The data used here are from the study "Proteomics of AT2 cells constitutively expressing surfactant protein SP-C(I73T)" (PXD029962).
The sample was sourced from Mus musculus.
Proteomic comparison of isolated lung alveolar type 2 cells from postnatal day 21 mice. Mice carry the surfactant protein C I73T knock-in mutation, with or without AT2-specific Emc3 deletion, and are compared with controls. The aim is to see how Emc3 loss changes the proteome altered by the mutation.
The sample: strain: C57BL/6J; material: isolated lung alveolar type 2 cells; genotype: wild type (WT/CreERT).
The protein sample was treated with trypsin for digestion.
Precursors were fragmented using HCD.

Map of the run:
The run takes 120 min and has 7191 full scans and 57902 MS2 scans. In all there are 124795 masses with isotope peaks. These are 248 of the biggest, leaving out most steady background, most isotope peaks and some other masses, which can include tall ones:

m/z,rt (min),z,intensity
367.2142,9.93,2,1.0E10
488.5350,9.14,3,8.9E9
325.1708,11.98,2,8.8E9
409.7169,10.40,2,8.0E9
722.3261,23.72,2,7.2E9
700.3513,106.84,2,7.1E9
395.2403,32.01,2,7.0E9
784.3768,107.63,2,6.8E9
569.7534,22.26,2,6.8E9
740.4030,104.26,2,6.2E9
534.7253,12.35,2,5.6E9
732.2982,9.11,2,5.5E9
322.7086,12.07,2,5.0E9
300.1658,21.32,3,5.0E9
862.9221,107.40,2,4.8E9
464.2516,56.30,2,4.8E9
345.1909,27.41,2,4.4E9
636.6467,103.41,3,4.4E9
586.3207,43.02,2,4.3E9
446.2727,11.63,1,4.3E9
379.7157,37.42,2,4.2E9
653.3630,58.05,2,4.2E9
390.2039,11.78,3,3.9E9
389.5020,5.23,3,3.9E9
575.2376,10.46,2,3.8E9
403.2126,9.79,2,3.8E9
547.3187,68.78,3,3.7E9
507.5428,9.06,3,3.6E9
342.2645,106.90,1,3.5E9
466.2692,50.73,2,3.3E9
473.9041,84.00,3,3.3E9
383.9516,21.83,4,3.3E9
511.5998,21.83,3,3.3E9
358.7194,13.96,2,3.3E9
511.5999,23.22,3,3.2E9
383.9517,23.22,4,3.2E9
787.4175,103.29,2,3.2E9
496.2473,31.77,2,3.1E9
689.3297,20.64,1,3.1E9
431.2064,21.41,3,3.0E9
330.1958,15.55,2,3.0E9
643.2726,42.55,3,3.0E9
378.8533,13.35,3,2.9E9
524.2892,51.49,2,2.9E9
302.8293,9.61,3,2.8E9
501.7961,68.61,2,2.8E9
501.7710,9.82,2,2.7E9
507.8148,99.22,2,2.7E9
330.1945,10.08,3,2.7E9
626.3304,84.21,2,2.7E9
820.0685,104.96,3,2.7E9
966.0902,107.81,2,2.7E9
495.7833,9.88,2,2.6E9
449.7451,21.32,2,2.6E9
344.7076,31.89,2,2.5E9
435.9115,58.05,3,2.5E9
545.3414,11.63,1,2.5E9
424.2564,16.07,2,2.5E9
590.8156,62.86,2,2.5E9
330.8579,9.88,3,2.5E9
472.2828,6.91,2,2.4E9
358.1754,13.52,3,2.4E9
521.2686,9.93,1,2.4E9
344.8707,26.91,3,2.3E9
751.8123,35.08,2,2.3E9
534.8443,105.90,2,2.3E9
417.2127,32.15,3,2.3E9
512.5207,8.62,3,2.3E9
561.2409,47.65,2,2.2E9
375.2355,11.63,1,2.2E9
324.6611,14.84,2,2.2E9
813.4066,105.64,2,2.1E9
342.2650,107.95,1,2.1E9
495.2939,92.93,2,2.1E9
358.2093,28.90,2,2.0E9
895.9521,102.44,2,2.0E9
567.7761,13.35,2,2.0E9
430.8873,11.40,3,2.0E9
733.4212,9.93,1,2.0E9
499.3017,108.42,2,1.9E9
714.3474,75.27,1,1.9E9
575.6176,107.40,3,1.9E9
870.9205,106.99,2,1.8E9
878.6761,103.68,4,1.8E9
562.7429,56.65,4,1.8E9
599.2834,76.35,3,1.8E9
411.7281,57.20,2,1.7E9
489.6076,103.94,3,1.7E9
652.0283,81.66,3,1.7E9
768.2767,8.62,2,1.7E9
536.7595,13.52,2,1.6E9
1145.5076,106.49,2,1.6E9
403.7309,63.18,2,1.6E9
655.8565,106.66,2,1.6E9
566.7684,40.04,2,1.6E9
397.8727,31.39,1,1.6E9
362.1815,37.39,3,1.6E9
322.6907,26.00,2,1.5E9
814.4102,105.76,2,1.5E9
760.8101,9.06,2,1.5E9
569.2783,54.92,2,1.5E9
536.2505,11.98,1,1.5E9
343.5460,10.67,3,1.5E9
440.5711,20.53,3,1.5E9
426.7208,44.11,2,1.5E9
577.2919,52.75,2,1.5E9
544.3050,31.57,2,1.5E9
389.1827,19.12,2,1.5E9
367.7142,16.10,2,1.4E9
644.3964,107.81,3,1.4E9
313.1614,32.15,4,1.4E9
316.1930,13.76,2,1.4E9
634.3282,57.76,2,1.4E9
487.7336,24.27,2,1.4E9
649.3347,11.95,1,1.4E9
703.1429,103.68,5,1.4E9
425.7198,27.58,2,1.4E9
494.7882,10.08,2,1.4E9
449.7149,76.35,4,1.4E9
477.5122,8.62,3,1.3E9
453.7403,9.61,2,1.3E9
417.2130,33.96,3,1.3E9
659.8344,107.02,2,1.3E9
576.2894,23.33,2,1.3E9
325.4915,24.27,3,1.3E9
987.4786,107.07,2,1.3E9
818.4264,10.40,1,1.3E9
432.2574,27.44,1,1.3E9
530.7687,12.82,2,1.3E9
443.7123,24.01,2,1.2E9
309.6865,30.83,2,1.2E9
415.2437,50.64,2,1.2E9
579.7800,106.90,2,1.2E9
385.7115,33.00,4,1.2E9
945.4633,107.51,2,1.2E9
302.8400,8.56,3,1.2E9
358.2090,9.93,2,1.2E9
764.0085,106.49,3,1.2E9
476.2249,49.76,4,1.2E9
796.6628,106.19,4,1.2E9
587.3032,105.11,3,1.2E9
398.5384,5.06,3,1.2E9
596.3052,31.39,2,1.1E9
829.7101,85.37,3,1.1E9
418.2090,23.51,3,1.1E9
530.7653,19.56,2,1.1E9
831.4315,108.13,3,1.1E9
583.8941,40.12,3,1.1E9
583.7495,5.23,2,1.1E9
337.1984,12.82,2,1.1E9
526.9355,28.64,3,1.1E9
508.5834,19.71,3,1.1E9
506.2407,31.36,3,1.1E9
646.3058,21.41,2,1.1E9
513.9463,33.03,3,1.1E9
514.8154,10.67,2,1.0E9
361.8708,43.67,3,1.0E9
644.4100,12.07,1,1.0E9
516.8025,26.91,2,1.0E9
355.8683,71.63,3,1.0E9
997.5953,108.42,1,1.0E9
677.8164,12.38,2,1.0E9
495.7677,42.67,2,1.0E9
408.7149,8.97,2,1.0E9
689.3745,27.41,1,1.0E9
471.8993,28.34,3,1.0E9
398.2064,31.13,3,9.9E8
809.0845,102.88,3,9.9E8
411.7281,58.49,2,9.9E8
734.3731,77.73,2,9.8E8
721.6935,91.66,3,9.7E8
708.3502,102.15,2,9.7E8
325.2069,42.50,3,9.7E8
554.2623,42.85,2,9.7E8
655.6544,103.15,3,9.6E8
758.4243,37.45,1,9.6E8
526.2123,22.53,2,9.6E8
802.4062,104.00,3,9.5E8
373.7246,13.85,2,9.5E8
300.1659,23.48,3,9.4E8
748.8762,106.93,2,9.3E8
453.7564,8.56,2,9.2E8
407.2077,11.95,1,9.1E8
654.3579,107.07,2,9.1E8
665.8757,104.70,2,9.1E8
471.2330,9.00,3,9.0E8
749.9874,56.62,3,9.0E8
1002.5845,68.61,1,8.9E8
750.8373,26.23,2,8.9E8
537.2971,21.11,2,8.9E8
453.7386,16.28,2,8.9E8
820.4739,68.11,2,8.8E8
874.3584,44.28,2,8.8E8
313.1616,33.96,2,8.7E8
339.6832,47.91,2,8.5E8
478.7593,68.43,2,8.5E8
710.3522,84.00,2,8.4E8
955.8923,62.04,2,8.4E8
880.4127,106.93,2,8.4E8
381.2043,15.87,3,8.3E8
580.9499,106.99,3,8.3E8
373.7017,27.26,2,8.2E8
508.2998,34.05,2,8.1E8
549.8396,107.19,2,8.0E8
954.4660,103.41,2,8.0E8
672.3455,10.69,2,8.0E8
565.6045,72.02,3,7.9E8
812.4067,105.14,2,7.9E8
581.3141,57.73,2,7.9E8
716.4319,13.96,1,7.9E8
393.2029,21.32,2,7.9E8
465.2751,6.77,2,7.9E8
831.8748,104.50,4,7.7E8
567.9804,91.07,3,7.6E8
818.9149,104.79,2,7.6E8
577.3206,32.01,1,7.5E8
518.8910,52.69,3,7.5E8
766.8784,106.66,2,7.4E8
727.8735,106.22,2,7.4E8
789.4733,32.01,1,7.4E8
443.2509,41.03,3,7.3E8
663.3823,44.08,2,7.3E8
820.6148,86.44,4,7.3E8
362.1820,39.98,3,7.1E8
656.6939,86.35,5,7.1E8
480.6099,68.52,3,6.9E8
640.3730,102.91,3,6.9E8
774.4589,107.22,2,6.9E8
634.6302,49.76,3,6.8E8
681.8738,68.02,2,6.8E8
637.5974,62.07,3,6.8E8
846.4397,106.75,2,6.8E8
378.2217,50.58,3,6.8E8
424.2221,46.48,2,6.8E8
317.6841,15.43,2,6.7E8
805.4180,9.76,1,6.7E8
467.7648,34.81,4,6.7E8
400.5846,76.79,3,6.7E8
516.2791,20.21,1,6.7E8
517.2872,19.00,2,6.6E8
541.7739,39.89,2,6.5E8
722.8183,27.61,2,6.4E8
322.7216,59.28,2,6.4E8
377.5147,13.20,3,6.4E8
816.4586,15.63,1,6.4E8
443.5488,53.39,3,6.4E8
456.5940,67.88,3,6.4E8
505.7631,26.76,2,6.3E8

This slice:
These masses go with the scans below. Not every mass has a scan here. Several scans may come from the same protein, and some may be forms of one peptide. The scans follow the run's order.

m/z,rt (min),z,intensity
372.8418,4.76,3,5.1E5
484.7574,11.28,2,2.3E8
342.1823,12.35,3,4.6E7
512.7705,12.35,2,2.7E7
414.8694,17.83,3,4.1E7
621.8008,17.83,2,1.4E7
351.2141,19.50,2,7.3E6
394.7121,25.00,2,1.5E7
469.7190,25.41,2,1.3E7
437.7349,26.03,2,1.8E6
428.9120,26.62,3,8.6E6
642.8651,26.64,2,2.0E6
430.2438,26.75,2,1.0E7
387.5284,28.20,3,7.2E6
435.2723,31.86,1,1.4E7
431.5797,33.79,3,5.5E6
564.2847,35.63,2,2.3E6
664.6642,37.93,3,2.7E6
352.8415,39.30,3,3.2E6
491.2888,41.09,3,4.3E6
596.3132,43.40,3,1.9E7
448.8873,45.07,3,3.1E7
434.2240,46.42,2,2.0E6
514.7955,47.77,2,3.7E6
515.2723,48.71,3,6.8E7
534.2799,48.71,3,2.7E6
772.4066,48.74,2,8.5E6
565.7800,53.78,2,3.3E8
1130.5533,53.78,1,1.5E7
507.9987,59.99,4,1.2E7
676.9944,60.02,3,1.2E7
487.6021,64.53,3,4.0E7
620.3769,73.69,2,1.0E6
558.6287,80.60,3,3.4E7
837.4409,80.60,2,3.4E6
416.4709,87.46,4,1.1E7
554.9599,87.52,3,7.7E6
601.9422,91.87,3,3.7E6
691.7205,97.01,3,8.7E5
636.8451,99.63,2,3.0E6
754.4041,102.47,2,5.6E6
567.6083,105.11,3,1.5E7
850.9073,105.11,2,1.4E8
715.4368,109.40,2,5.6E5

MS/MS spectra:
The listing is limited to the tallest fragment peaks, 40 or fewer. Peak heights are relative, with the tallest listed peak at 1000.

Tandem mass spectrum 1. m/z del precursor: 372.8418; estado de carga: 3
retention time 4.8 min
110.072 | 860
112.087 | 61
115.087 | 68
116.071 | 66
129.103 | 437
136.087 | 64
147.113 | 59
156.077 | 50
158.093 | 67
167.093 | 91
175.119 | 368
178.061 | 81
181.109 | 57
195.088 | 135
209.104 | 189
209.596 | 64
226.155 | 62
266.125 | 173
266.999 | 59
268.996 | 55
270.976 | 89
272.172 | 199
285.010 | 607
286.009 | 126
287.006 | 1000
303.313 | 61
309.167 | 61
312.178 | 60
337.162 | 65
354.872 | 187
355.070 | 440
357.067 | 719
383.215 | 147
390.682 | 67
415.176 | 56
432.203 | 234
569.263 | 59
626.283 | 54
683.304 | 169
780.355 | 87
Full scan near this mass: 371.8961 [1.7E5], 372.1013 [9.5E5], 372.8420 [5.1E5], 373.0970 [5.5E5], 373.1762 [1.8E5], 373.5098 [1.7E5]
Assignment: AGHAPGGHC(+57.02)PR
Posterior probability: 0.99
Fragment annotation: {"110.072": "imm. H", "112.087": "imm. R-NH3", "158.093": "y1-NH3", "175.119": "y1", "266.125": "b3", "272.172": "y2", "309.167": "a4", "337.162": "b4", "390.682": "y7 2+", "415.176": "y3-NH3", "432.203": "y3", "569.263": "y4", "626.283": "y5", "683.304": "y6", "780.355": "y7"}

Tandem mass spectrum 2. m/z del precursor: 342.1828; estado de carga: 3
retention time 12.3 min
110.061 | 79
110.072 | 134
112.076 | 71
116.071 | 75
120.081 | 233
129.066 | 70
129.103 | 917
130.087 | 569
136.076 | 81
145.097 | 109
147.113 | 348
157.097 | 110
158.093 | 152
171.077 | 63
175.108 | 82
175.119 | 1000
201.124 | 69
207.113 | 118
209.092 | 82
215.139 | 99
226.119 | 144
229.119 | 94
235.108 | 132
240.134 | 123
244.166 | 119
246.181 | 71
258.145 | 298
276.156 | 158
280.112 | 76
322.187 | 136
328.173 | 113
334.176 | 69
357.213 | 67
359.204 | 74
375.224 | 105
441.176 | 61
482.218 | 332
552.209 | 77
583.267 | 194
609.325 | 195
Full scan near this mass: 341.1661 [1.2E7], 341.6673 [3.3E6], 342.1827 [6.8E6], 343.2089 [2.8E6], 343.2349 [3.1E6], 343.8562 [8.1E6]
Assignment: ATDKSFVEK
Posterior probability: 0.99
Fragment annotation: {"120.081": "imm. F", "129.103": "y1-H2O", "130.087": "y1-NH3", "145.097": "a2", "147.113": "y1", "258.145": "y2-H2O", "276.156": "y2", "334.176": "internal SFV", "357.213": "y3-H2O", "375.224": "y3", "609.325": "y5"}

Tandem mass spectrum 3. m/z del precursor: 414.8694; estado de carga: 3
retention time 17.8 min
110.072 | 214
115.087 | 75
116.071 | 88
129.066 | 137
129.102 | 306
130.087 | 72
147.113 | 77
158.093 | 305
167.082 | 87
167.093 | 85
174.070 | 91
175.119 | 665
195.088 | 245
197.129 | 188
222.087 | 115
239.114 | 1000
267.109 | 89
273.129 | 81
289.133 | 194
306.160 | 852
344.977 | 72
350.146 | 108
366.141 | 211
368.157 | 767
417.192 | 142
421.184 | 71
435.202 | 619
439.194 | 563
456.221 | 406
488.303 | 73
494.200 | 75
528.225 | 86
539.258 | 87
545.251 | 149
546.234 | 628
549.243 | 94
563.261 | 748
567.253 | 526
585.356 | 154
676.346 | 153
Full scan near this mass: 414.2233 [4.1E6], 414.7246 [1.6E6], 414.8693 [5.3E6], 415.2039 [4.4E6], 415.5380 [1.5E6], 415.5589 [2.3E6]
Assignment: THEAQIQEMR
Posterior probability: 0.99
Fragment annotation: {"110.072": "imm. H", "158.093": "y1-NH3", "175.119": "y1", "239.114": "b2", "267.109": "internal HE", "273.129": "y4-H2O 2+", "289.133": "y2-NH3", "306.160": "y2", "350.146": "b3-H2O", "368.157": "b3", "417.192": "y3-H2O", "421.184": "b4-H2O", "435.202": "y3", "439.194": "b4", "539.258": "a5", "545.251": "y4-H2O", "546.234": "y4-NH3", "549.243": "b5-H2O", "563.261": "y4", "567.253": "b5", "676.346": "y5"}

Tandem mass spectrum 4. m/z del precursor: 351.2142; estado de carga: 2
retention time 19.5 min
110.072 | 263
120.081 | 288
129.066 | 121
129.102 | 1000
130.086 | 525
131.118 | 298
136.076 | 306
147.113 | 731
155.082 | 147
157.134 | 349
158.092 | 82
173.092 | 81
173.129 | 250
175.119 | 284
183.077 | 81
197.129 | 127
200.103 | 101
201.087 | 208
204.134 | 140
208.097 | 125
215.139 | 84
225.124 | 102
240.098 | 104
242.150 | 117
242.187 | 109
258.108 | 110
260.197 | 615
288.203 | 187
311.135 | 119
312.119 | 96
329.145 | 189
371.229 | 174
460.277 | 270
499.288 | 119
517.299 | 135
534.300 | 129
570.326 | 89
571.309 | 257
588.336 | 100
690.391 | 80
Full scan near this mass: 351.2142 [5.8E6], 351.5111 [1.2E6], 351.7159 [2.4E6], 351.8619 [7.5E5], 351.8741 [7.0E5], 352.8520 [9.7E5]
Assignment: ALEGALK
Posterior probability: 0.70
Other candidates: ALGALEK (0.10)
Fragment annotation under the best match: {"129.102": "y1-H2O", "130.086": "y1-NH3", "147.113": "y1", "157.134": "a2", "240.098": "internal EGA-H2O", "242.150": "internal GAL", "242.187": "y2-H2O", "258.108": "internal EGA", "260.197": "y2", "371.229": "y4-NH3", "499.288": "y5-H2O", "517.299": "y5"}

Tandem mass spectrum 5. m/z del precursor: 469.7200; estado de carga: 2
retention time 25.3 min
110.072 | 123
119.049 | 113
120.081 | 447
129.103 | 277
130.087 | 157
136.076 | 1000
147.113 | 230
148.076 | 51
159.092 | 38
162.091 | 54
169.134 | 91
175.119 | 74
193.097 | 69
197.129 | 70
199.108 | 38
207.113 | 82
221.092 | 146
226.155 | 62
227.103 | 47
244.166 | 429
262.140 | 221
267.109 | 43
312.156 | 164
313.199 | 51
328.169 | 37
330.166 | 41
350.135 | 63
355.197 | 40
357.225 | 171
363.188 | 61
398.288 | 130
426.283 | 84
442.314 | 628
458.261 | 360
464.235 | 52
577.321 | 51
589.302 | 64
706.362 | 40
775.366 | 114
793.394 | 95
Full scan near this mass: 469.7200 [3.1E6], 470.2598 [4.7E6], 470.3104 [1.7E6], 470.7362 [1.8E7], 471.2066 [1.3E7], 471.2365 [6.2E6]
Assignment: YGEMPVDK
Posterior probability: 0.99
Fragment annotation: {"129.103": "y1-H2O", "130.087": "y1-NH3", "136.076": "imm. Y", "147.113": "y1", "193.097": "a2", "221.092": "b2", "262.140": "y2", "312.156": "internal PVD", "328.169": "internal MPV", "350.135": "b3", "458.261": "y4", "589.302": "y5", "775.366": "y7"}

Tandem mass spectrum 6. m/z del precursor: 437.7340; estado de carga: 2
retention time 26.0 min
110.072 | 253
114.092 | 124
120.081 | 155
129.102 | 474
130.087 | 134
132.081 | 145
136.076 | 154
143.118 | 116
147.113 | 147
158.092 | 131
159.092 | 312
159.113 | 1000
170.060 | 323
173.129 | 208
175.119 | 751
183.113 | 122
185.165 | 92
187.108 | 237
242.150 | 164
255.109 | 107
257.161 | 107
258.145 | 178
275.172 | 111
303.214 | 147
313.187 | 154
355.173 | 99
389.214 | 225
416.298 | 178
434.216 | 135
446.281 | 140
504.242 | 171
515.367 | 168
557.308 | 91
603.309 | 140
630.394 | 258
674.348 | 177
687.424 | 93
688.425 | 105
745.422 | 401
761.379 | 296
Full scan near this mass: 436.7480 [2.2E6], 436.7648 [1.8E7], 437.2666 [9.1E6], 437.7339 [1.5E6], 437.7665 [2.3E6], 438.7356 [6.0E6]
Assignment: ISAVDVDR
Posterior probability: 0.90
Fragment annotation: {"158.092": "y1-NH3", "173.129": "a2", "175.119": "y1", "183.113": "b2-H2O", "258.145": "internal SAV", "389.214": "y3", "504.242": "y4", "603.309": "y5", "674.348": "y6", "761.379": "y7"}

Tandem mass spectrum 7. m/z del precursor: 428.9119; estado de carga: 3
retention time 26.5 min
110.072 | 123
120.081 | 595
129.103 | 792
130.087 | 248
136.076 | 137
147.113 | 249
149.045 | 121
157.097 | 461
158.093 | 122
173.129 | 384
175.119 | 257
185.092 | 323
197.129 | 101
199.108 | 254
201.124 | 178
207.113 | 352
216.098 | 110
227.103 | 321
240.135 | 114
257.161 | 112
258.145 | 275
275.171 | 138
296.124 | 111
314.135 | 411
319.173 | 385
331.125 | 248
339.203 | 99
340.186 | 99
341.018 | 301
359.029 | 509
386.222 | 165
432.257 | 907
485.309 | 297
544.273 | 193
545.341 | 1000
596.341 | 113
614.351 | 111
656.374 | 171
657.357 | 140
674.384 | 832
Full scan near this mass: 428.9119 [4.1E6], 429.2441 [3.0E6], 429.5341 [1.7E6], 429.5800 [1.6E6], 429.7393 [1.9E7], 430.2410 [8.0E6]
Assignment: VSQDLKEPLQK
Posterior probability: 0.90
Fragment annotation: {"129.103": "y1-H2O", "130.087": "y1-NH3", "147.113": "y1", "257.161": "y2-H2O", "258.145": "y2-NH3", "275.171": "y2", "485.309": "y4", "596.341": "y5-H2O", "614.351": "y5"}

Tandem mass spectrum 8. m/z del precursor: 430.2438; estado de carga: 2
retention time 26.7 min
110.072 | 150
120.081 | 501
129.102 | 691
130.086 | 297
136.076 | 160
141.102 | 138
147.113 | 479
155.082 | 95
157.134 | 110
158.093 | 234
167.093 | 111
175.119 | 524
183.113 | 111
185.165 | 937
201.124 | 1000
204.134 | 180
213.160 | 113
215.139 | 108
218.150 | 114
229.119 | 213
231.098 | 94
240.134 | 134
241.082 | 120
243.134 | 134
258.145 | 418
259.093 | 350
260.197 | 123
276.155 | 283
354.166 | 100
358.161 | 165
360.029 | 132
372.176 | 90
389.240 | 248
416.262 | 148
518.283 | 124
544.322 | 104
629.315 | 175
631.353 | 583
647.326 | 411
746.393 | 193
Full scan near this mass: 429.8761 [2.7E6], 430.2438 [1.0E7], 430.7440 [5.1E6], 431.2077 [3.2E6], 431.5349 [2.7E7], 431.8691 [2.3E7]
Assignment: LVEEIEK
Posterior probability: 0.99
Fragment annotation: {"129.102": "y1-H2O", "130.086": "y1-NH3", "147.113": "y1", "185.165": "a2", "213.160": "b2", "258.145": "y2-H2O", "276.155": "y2", "354.166": "internal EEI-H2O", "358.161": "internal VEE", "372.176": "internal EEI", "389.240": "y3", "518.283": "y4", "629.315": "y5-H2O", "647.326": "y5", "746.393": "y6"}

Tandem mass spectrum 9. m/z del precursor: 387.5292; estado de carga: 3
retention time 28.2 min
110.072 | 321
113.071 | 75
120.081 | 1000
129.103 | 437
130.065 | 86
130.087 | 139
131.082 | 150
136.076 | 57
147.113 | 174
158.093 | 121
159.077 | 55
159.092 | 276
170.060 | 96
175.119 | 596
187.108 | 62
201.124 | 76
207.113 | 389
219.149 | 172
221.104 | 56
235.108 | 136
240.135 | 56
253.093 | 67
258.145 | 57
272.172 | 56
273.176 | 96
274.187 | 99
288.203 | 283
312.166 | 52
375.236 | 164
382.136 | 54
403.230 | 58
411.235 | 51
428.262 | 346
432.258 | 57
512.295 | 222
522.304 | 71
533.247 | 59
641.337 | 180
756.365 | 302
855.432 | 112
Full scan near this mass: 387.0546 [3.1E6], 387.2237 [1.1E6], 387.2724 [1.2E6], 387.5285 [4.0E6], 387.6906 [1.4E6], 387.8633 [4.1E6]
Assignment: ASFVDEHTVR
Posterior probability: 0.99
Fragment annotation: {"110.072": "imm. H", "120.081": "imm. F", "131.082": "a2", "158.093": "y1-NH3", "159.077": "b2", "175.119": "y1", "201.124": "internal TV", "207.113": "internal SF-CO", "235.108": "internal SF", "274.187": "y2", "312.166": "y5-H2O 2+", "375.236": "y3", "382.136": "internal DEH", "512.295": "y4", "641.337": "y5", "756.365": "y6", "855.432": "y7"}

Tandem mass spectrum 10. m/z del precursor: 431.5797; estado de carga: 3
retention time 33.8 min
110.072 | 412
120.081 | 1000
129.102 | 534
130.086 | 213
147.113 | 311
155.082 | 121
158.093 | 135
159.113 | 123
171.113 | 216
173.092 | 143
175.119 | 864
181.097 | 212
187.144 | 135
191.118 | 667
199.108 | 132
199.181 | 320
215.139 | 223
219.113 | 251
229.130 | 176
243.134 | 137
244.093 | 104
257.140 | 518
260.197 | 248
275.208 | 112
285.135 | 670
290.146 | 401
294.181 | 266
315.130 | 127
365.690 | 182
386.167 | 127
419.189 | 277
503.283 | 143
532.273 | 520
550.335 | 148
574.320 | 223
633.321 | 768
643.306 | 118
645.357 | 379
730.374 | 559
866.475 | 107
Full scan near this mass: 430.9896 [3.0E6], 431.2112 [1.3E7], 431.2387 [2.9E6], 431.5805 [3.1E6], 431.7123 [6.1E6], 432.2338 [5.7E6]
Assignment: LLEASTQFQKK
Posterior probability: 0.90
Fragment annotation: {"120.081": "imm. F", "129.102": "y1-H2O", "130.086": "y1-NH3", "147.113": "y1", "199.181": "a2", "275.208": "y2", "550.335": "y4", "866.475": "y7"}
Probably co-isolated: MPTLEDR, charge 2, m/z 431.21; its peaks: y1 175.119, y2 290.146, y3 419.189, y4 532.273, y5 633.321, y6 730.374

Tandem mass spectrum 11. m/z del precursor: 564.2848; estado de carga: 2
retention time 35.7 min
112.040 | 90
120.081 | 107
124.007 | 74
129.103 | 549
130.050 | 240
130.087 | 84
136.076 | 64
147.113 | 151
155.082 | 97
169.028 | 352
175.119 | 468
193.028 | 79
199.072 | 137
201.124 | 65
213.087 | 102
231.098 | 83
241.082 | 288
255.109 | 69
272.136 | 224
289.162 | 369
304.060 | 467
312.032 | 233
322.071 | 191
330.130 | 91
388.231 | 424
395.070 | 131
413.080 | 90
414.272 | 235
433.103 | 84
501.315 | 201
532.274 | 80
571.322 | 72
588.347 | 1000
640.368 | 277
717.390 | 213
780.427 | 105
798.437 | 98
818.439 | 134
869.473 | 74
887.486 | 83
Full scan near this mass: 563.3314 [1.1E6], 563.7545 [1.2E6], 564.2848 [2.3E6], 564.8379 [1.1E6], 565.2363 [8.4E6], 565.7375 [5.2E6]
Assignment: (+42.01)-SEAGTPEGPIK
Posterior probability: 0.99
Fragment annotation: {"129.103": "y1-H2O", "130.050": "b1", "130.087": "y1-NH3", "147.113": "y1", "231.098": "a2", "241.082": "b2-H2O", "330.130": "b3", "414.272": "y4", "640.368": "y6", "780.427": "y8-H2O", "798.437": "y8", "869.473": "y9"}

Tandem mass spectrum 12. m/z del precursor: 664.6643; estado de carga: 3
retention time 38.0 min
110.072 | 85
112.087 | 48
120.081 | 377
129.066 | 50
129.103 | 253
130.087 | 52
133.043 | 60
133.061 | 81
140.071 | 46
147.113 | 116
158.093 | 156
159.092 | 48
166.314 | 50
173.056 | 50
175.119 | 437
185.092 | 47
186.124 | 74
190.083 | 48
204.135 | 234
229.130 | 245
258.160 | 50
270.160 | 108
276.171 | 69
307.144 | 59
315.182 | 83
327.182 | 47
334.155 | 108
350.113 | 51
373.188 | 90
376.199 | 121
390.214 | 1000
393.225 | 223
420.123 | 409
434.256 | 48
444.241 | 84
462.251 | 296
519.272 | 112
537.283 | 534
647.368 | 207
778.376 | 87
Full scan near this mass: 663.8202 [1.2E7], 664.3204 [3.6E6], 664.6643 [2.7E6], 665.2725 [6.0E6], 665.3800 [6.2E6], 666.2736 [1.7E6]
Assignment: ETQSVDRLPSTPTTTAC(+57.02)K
Posterior probability: 0.60
Fragment annotation: {"112.087": "imm. R-NH3", "129.103": "y1-H2O", "130.087": "y1-NH3", "133.043": "imm. C(cam)", "147.113": "y1", "307.144": "y2", "778.376": "y7"}

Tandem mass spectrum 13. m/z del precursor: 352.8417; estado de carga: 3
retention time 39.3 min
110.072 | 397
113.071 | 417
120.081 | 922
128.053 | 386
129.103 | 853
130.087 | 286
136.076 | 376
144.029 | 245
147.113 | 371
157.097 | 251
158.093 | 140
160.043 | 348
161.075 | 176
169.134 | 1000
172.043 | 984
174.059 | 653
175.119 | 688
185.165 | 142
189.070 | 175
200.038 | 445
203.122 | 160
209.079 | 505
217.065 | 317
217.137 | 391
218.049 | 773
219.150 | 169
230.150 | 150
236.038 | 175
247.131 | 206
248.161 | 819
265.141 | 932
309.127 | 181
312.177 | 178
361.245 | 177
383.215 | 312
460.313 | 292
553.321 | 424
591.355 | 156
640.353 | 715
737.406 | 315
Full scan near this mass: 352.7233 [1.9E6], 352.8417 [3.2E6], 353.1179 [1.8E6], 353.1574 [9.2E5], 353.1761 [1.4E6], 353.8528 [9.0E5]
Assignment: MGMPSGLAHR
Posterior probability: 0.99
Fragment annotation: {"110.072": "imm. H", "158.093": "y1-NH3", "161.075": "a2", "175.119": "y1", "189.070": "b2", "312.177": "y2", "383.215": "y3", "553.321": "y5", "640.353": "y6", "737.406": "y7"}

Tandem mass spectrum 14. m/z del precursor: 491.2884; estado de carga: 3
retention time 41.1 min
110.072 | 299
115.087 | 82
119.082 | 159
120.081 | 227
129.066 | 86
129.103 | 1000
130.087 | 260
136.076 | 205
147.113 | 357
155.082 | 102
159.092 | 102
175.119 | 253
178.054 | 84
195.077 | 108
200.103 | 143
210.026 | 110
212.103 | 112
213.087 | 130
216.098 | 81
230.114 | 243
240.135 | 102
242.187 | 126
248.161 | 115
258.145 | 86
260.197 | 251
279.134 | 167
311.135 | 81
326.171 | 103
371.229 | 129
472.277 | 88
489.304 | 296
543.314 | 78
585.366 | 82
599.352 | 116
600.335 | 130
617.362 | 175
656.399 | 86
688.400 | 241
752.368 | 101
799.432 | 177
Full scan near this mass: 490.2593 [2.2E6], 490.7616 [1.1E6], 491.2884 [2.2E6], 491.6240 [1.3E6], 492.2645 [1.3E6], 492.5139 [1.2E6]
Assignment: LKETLAQAQTQLK
Posterior probability: 0.99
Fragment annotation: {"129.103": "y1-H2O", "130.087": "y1-NH3", "147.113": "y1", "242.187": "b2", "260.197": "y2", "371.229": "b3", "472.277": "b4", "489.304": "y4", "585.366": "b5", "599.352": "y5-H2O", "600.335": "y5-NH3", "617.362": "y5", "656.399": "b6", "688.400": "y6", "799.432": "y7-NH3"}

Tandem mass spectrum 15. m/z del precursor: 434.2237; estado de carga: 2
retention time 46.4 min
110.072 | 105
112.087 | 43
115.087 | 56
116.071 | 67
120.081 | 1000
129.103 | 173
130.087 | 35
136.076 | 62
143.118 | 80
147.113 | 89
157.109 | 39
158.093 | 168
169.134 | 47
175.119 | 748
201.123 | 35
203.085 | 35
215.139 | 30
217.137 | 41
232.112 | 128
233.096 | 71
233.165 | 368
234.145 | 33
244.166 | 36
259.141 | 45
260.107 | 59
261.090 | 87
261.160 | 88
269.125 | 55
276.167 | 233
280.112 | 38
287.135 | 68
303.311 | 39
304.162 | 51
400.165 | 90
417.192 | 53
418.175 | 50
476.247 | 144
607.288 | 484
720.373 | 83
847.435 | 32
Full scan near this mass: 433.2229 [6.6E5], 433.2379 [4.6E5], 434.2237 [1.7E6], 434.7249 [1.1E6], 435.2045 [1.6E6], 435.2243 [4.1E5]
Assignment: FLMAETR
Posterior probability: 0.99
Fragment annotation: {"112.087": "imm. R-NH3", "120.081": "imm. F", "157.109": "y1-H2O", "158.093": "y1-NH3", "175.119": "y1", "203.085": "internal MA", "233.165": "a2", "259.141": "y2-NH3", "261.160": "b2", "276.167": "y2", "476.247": "y4", "607.288": "y5", "720.373": "y6"}

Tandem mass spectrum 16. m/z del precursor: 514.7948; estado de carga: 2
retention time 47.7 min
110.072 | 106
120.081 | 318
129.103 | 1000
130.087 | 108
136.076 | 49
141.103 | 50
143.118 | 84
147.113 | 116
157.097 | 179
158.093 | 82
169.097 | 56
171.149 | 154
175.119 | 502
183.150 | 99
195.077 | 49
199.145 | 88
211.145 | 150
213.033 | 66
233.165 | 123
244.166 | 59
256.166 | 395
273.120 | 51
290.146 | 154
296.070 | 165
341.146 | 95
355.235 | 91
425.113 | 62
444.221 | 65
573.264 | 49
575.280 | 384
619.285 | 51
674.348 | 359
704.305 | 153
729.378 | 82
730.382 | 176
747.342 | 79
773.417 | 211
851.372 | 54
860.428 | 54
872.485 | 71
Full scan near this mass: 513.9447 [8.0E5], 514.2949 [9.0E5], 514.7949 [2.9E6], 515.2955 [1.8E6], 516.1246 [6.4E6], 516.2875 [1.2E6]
Assignment: GVVVVGVEDR
Posterior probability: 0.90
Fragment annotation: {"129.103": "a2", "157.097": "b2", "158.093": "y1-NH3", "171.149": "internal VV-CO", "175.119": "y1", "199.145": "internal VV", "256.166": "b3", "273.120": "y2-NH3", "290.146": "y2", "355.235": "b4", "575.280": "y5", "674.348": "y6", "773.417": "y7", "872.485": "y8"}

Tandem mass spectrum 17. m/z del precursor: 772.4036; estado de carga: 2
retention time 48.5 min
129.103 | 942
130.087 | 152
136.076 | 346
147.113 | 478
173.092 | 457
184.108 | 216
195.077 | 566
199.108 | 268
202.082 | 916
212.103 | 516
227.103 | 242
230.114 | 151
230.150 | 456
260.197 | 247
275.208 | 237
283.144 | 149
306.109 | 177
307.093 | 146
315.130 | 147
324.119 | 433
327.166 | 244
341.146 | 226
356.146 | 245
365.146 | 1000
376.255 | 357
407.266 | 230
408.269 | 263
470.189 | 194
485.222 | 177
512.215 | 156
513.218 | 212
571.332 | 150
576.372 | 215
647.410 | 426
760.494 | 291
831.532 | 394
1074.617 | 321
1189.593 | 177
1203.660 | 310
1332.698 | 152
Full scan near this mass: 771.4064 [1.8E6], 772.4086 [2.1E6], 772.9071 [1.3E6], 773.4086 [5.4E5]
Assignment: NPEENEAIASITKK
Posterior probability: 0.99
Fragment annotation: {"129.103": "y1-H2O", "130.087": "y1-NH3", "147.113": "y1", "184.108": "a2", "195.077": "b2-NH3", "199.108": "internal PE-CO", "212.103": "b2", "227.103": "internal PE", "230.150": "internal TK", "275.208": "y2", "315.130": "internal NEA", "324.119": "b3-NH3", "341.146": "b3", "356.146": "internal PEE", "376.255": "y3", "407.266": "y8-H2O 2+", "470.189": "b4", "576.372": "y5", "647.410": "y6", "760.494": "y7", "831.532": "y8", "1074.617": "y10", "1203.660": "y11", "1332.698": "y12"}

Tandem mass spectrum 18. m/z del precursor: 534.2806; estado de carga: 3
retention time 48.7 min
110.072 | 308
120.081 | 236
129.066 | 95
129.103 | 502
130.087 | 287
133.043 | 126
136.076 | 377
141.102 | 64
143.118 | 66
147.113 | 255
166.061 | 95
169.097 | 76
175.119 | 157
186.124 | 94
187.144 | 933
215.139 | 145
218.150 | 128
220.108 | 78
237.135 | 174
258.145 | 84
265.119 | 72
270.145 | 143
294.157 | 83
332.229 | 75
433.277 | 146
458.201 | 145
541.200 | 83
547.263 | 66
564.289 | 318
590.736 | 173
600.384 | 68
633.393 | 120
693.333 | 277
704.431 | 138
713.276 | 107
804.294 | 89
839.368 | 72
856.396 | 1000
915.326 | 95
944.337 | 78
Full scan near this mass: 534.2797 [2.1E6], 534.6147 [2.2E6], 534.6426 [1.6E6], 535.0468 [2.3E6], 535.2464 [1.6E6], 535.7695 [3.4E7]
Assignment: NPEENEAIASITK(+57.02)K
Posterior probability: 0.40
Fragment annotation: {"129.103": "y1-H2O", "130.087": "y1-NH3", "147.113": "y1", "332.229": "y2", "433.277": "y3", "633.393": "y5", "704.431": "y6", "713.276": "b6"}

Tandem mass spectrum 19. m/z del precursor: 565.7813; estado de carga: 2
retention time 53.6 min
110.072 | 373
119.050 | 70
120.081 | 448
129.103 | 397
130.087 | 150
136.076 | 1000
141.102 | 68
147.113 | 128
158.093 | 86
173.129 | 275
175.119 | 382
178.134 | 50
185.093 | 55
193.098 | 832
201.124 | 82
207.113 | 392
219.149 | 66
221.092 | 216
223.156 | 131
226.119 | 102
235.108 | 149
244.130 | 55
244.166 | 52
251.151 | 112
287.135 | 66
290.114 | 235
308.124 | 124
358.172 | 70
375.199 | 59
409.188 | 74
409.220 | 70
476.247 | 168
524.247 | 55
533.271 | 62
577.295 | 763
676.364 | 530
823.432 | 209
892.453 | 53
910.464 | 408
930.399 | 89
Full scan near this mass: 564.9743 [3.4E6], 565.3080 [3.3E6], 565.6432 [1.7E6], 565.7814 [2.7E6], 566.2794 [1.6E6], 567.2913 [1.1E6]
Assignment: GYSFVTTAER
Posterior probability: 0.99
Fragment annotation: {"120.081": "imm. F", "136.076": "imm. Y", "158.093": "y1-NH3", "173.129": "internal VT-CO", "175.119": "y1", "193.098": "a2", "201.124": "internal VT", "207.113": "internal SF-CO", "221.092": "b2", "235.108": "internal SF", "287.135": "y2-NH3", "290.114": "b3-H2O", "308.124": "b3", "358.172": "y3-NH3", "375.199": "y3", "476.247": "y4", "577.295": "y5", "676.364": "y6", "823.432": "y7", "892.453": "y8-H2O", "910.464": "y8"}

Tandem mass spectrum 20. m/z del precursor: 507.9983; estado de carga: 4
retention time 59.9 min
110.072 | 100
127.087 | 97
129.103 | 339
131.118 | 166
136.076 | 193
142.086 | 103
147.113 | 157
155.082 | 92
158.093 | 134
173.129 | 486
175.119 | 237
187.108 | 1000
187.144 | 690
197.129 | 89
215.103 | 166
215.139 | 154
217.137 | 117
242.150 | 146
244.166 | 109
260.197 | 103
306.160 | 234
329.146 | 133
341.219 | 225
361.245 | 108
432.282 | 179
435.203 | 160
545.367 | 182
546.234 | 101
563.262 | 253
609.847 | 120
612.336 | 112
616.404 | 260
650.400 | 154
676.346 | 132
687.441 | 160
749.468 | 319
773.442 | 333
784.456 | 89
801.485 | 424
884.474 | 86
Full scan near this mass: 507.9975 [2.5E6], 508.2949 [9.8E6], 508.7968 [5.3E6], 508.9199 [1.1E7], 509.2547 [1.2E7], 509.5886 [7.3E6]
Relative to scan 3, this peptide measures about 786.38 Da heavier. The peaks in common include scan 3's y1, y2, y3, y4 and y5.
Assignment: TLEDEAKTHEAQIQEMR
Posterior probability: 0.90
Fragment annotation: {"110.072": "imm. H", "158.093": "y1-NH3", "175.119": "y1", "187.144": "a2", "197.129": "b2-H2O", "215.139": "b2", "306.160": "y2", "329.146": "internal EAQ", "435.203": "y3", "546.234": "y4-NH3", "563.262": "y4", "676.346": "y5"}

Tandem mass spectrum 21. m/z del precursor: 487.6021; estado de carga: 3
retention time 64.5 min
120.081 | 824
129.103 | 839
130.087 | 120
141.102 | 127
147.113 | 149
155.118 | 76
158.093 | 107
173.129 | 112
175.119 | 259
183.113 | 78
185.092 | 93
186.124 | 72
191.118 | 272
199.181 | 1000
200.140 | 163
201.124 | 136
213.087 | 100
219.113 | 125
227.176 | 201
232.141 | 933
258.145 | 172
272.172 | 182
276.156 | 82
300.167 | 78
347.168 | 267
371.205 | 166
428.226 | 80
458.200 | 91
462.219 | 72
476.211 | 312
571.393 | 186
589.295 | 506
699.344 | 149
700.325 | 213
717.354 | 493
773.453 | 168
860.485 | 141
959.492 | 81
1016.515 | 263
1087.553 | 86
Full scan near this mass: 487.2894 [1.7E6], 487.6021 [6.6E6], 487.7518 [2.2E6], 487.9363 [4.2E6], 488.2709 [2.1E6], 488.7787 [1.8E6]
Assignment: unidentified

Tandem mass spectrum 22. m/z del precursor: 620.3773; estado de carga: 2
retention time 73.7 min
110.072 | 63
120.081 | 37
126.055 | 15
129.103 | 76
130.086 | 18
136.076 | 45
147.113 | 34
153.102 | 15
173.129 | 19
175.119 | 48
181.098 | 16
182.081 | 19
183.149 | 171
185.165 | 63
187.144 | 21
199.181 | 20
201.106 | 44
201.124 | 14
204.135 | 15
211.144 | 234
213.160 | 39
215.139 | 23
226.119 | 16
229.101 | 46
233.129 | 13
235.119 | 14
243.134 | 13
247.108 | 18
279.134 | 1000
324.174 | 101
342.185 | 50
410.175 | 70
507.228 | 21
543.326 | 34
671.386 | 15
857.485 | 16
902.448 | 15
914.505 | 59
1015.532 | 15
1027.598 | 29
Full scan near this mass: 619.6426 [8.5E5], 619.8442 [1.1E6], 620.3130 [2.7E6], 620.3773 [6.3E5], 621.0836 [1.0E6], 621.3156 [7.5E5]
Assignment: VLIGSVQPGTLR
Posterior probability: 0.90
Fragment annotation: {"175.119": "y1", "185.165": "a2", "213.160": "b2", "543.326": "y5", "671.386": "y6", "857.485": "y8", "914.505": "y9", "1027.598": "y10"}

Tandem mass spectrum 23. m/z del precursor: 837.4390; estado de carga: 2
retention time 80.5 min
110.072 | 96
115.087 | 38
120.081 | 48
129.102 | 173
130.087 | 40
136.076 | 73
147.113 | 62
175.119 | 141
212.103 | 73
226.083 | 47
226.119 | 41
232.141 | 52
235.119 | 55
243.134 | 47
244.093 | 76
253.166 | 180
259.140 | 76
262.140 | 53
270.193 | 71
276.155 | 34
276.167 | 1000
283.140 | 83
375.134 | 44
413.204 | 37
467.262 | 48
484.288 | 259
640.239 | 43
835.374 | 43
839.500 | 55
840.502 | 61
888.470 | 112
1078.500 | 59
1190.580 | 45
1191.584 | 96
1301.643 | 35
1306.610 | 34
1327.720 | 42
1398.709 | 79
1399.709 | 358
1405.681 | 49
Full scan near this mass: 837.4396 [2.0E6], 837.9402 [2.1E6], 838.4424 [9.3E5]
Assignment: IRVDILENQAMDTR
Posterior probability: 0.90
Fragment annotation: {"175.119": "y1", "226.083": "internal EN-H2O", "243.134": "internal LE", "244.093": "internal EN", "253.166": "b2-NH3", "259.140": "y2-NH3", "270.193": "b2", "276.167": "y2", "467.262": "b4-NH3", "484.288": "b4", "835.374": "y7", "839.500": "b7", "1190.580": "y10", "1398.709": "b12"}

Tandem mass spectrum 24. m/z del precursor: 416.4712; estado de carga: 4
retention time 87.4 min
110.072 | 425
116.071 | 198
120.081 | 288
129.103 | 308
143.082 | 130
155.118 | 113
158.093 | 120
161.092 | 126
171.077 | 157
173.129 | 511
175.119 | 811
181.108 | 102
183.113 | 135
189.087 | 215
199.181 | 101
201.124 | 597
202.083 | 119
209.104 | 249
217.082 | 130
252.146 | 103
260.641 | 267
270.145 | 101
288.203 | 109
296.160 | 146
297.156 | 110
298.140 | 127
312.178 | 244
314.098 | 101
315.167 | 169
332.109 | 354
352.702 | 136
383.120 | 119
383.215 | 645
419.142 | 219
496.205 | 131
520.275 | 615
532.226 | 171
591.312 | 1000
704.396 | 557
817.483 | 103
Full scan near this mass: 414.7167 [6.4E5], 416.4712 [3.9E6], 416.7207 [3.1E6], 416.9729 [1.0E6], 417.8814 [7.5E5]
Assignment: LSTDDLNSLIAHAHR
Posterior probability: 0.99
Fragment annotation: {"110.072": "imm. H", "158.093": "y1-NH3", "161.092": "internal ST-CO", "171.077": "internal ST-H2O", "173.129": "a2", "175.119": "y1", "181.108": "internal AH-CO", "183.113": "b2-H2O", "189.087": "internal ST", "201.124": "b2", "202.083": "internal NS", "209.104": "internal AH", "217.082": "internal TD", "260.641": "y4 2+", "296.160": "y5 2+", "297.156": "internal LNS-H2O", "312.178": "y2", "314.098": "internal TDD-H2O", "315.167": "internal LNS", "332.109": "internal TDD", "352.702": "y6 2+", "383.215": "y3", "419.142": "internal STDD", "520.275": "y4", "532.226": "b5", "591.312": "y5", "704.396": "y6", "817.483": "y7"}

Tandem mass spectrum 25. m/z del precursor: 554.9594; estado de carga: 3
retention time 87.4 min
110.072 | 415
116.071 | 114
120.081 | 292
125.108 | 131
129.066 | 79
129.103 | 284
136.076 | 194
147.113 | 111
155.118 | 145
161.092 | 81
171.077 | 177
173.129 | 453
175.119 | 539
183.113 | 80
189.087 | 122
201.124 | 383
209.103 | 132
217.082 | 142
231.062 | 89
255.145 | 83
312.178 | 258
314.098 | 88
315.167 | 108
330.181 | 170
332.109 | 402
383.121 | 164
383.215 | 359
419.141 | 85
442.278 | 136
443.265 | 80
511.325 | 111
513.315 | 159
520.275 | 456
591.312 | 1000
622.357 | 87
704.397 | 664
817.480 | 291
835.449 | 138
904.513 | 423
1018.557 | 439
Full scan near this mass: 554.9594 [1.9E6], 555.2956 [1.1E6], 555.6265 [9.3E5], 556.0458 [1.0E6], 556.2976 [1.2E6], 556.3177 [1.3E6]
Same neutral mass as scan 24, at another charge and at about the same time. The peaks in common include that scan's b2, y1, y2, y3, y4, y5, y6 and y7.
Assignment: LSTDDLNSLIAHAHR
Posterior probability: 0.99
Fragment annotation: {"110.072": "imm. H", "161.092": "internal ST-CO", "171.077": "internal ST-H2O", "173.129": "a2", "175.119": "y1", "183.113": "b2-H2O", "189.087": "internal ST", "201.124": "b2", "209.103": "internal AH", "217.082": "internal TD", "231.062": "internal DD", "312.178": "y2", "314.098": "internal TDD-H2O", "315.167": "internal LNS", "332.109": "internal TDD", "383.215": "y3", "419.141": "internal STDD", "520.275": "y4", "591.312": "y5", "704.397": "y6", "817.480": "y7", "904.513": "y8", "1018.557": "y9"}

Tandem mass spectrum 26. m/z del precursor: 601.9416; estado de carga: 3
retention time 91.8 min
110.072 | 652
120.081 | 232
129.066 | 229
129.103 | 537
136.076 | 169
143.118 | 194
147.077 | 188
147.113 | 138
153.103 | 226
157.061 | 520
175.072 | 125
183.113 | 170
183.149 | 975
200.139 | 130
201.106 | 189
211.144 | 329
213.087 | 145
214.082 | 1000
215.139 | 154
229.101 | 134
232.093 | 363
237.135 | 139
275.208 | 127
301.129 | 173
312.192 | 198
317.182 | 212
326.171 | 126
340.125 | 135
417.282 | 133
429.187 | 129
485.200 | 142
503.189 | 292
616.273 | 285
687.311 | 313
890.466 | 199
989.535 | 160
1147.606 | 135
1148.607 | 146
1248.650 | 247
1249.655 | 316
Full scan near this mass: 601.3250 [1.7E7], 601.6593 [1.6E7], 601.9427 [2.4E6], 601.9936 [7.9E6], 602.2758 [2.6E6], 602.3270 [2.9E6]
Assignment: HSDYLAPMIQYHVDD
Posterior probability: 0.90
Fragment annotation: {"110.072": "imm. H", "136.076": "imm. Y", "340.125": "b3", "485.200": "y4", "503.189": "b4", "616.273": "b5", "687.311": "b6"}

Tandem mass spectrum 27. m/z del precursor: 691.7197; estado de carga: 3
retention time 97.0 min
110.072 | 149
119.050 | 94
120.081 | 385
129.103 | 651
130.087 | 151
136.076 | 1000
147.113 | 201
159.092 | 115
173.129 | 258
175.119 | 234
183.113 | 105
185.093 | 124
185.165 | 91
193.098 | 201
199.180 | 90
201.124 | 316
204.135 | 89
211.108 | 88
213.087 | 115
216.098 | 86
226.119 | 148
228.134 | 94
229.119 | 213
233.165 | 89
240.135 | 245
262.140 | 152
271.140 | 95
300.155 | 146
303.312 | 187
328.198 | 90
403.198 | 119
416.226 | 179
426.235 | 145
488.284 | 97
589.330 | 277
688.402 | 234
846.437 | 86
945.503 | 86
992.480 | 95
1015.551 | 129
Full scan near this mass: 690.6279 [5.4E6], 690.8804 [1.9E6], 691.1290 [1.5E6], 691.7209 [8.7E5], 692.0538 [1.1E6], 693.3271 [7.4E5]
Assignment: EKYPSLQVIGGNVVTAAQAK
Posterior probability: 0.90
Fragment annotation: {"129.103": "y1-H2O", "130.087": "y1-NH3", "136.076": "imm. Y", "147.113": "y1", "185.093": "internal PS", "201.124": "y2-NH3", "211.108": "b3 2+", "228.134": "internal QV", "240.135": "b2-H2O", "271.140": "internal GNV", "328.198": "y3-H2O", "403.198": "b3-H2O", "426.235": "internal PSLQ", "488.284": "y5", "589.330": "y6", "688.402": "y7", "846.437": "b7", "945.503": "b8", "1015.551": "y11"}

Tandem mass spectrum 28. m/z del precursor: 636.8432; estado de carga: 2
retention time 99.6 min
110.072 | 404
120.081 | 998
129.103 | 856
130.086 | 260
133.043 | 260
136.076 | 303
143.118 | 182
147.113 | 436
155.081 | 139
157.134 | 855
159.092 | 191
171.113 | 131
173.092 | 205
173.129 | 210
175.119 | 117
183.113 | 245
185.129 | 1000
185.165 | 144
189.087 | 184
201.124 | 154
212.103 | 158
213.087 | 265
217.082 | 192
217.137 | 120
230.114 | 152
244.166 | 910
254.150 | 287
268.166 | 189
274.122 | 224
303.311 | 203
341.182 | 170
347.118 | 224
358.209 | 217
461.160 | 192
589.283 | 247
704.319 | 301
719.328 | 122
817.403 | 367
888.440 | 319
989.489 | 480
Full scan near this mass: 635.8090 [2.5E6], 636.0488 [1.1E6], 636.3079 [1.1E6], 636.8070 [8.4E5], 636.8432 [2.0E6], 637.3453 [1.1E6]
Assignment: LAVTALC(+57.02)WNPK
Posterior probability: 0.99
Fragment annotation: {"129.103": "y1-H2O", "130.086": "y1-NH3", "133.043": "imm. C(cam)", "143.118": "internal AV-CO", "147.113": "y1", "155.081": "internal TA-H2O", "157.134": "a2", "159.092": "imm. W", "171.113": "internal AV", "173.092": "internal TA", "173.129": "internal VT-CO", "183.113": "internal VT-H2O", "185.129": "b2", "201.124": "internal VT", "212.103": "internal NP", "244.166": "y2", "274.122": "internal LC(+57.02)", "341.182": "y3-NH3", "347.118": "internal C(+57.02)W", "358.209": "y3", "461.160": "internal C(+57.02)WN", "704.319": "y5", "817.403": "y6", "888.440": "y7", "989.489": "y8"}

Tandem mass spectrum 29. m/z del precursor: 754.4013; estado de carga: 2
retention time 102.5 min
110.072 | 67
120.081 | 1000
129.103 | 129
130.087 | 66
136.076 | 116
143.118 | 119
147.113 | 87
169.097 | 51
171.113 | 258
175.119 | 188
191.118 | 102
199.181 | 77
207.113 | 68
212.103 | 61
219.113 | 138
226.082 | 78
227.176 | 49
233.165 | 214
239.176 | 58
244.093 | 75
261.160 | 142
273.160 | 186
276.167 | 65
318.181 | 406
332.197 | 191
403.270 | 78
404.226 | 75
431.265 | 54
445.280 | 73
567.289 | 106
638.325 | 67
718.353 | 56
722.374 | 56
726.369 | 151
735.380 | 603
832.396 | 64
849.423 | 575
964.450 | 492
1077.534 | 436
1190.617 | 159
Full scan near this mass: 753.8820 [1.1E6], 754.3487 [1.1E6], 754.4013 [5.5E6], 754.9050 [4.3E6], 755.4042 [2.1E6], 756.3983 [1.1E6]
Assignment: VAFLLDNPAYQTR
Posterior probability: 0.99
Fragment annotation: {"120.081": "imm. F", "136.076": "imm. Y", "143.118": "a2", "169.097": "internal PA", "171.113": "b2", "175.119": "y1", "191.118": "internal AF-CO", "199.181": "internal LL-CO", "212.103": "internal NP", "219.113": "internal AF", "227.176": "internal LL", "233.165": "internal FL-CO", "261.160": "internal FL", "276.167": "y2", "318.181": "b3", "332.197": "internal AFL", "403.270": "a4", "404.226": "y3", "431.265": "b4", "445.280": "internal AFLL", "567.289": "y4", "638.325": "y5", "718.353": "y6-NH3", "735.380": "y6", "832.396": "y7-NH3", "849.423": "y7", "964.450": "y8", "1077.534": "y9", "1190.617": "y10"}

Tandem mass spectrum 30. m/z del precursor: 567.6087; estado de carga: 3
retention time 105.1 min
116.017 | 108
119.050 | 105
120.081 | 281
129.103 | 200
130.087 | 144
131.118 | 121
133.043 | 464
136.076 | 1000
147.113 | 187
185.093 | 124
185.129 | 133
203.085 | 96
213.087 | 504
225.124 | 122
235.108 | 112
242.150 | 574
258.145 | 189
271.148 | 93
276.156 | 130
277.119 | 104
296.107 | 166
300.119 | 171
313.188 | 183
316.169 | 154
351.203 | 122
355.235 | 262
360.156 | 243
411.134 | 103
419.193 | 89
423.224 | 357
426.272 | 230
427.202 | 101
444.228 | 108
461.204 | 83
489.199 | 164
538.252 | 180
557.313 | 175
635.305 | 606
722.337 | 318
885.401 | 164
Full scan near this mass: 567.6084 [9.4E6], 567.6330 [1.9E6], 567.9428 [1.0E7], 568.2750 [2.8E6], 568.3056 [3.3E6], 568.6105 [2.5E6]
Assignment: IQLAMVC(+57.02)YSPDFEK
Posterior probability: 0.99
Fragment annotation: {"120.081": "imm. F", "129.103": "y1-H2O", "130.087": "y1-NH3", "133.043": "imm. C(cam)", "136.076": "imm. Y", "147.113": "y1", "185.093": "internal SP", "185.129": "internal LA", "203.085": "internal AM", "213.087": "internal PD", "225.124": "b2-NH3", "242.150": "b2", "258.145": "y2-H2O", "276.156": "y2", "277.119": "internal FE", "300.119": "internal SPD", "313.188": "internal QLA", "316.169": "internal LAM", "355.235": "b3", "360.156": "internal PDF", "411.134": "internal C(+57.02)YS", "423.224": "y3", "426.272": "b4", "444.228": "internal QLAM", "489.199": "internal PDFE", "538.252": "y4", "557.313": "b5", "635.305": "y5", "722.337": "y6", "885.401": "y7"}

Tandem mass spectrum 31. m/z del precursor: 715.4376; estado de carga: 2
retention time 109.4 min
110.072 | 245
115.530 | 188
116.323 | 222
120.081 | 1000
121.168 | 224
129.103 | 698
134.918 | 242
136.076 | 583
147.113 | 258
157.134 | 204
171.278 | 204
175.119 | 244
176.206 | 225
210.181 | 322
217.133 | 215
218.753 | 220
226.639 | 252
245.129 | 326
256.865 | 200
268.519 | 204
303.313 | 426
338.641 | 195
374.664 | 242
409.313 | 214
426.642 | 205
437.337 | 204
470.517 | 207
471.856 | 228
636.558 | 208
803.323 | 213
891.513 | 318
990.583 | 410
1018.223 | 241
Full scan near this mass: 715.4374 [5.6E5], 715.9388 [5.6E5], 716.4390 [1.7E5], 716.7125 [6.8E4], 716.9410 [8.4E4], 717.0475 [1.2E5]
Assignment: unassigned

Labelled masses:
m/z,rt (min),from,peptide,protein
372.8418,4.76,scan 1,AGHAPGGHC(+57.02)PR,Eefsec
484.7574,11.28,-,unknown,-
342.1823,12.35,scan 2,ATDKSFVEK,Myh9 (or a close relative)
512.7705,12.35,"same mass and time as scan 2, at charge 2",ATDKSFVEK,Myh9 (or a close relative)
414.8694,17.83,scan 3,THEAQIQEMR,Myh9
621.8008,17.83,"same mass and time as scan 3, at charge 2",THEAQIQEMR,Myh9
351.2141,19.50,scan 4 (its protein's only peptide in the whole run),ALEGALK (uncertain),"Kif5a, if the peptide is right (rests on one peptide)"
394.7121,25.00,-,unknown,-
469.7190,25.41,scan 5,YGEMPVDK,Ilk
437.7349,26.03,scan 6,ISAVDVDR,Dzip1l
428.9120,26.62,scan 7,VSQDLKEPLQK,Bcl2l13
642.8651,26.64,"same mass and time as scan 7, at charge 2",VSQDLKEPLQK,Bcl2l13
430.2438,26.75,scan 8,LVEEIEK,Tekt1
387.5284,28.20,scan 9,ASFVDEHTVR,Txnrd2
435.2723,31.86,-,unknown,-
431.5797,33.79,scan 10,LLEASTQFQKK,Slc12a2
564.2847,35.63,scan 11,(+42.01)-SEAGTPEGPIK,Mustn1
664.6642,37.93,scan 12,ETQSVDRLPSTPTTTAC(+57.02)K (uncertain),"Larp4b, if the peptide is right"
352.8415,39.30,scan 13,MGMPSGLAHR,Pycr3
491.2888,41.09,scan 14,LKETLAQAQTQLK,Tekt1
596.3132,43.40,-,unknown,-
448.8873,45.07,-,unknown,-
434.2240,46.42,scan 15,FLMAETR,Uba7
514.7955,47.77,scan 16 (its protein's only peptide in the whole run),GVVVVGVEDR,Taco1 (rests on one peptide)
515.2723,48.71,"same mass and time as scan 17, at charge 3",NPEENEAIASITKK,Sftpa1
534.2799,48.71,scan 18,NPEENEAIASITK(+57.02)K (only a guess),"Sftpa1, if the peptide is right"
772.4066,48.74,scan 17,NPEENEAIASITKK,Sftpa1
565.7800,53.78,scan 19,GYSFVTTAER,Actc1 (or a close relative)
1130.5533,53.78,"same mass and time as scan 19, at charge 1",GYSFVTTAER,Actc1 (or a close relative)
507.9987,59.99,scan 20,TLEDEAKTHEAQIQEMR,Myh9
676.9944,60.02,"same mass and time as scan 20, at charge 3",TLEDEAKTHEAQIQEMR,Myh9
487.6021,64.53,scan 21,unknown,-
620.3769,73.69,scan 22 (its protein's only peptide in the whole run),VLIGSVQPGTLR,Cep350 (rests on one peptide)
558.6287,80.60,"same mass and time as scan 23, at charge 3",IRVDILENQAMDTR,Gstm2
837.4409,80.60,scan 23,IRVDILENQAMDTR,Gstm2
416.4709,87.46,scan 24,LSTDDLNSLIAHAHR,Immt
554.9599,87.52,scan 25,LSTDDLNSLIAHAHR,Immt
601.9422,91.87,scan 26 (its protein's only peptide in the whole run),HSDYLAPMIQYHVDD,Cimap1b (rests on one peptide)
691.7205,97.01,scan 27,EKYPSLQVIGGNVVTAAQAK,Impdh2
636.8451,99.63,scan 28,LAVTALC(+57.02)WNPK,Dnai1
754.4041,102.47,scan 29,VAFLLDNPAYQTR,Ift70b
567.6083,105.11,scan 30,IQLAMVC(+57.02)YSPDFEK,Gstm2
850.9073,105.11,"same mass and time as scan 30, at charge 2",IQLAMVC(+57.02)YSPDFEK,Gstm2
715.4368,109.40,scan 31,unknown,-

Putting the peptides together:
- Scans 2, 3 and 20: 3 peptides of Myosin-9 (Myh9, Q8VDD5). These scans cover residues 537-545 and 1175-1191 of its 1960 residues. 1 of the peptides could also come from a close relative.
- Scans 8 and 14: 2 peptides of Tektin-1 (Tekt1, Q9DAJ2). These scans cover residues 44-50 and 351-363 of its 418 residues.
- Scans 23 and 30: 2 peptides of Glutathione S-transferase Mu 2 (Gstm2, P15626). These scans cover residues 95-122 of its 218 residues.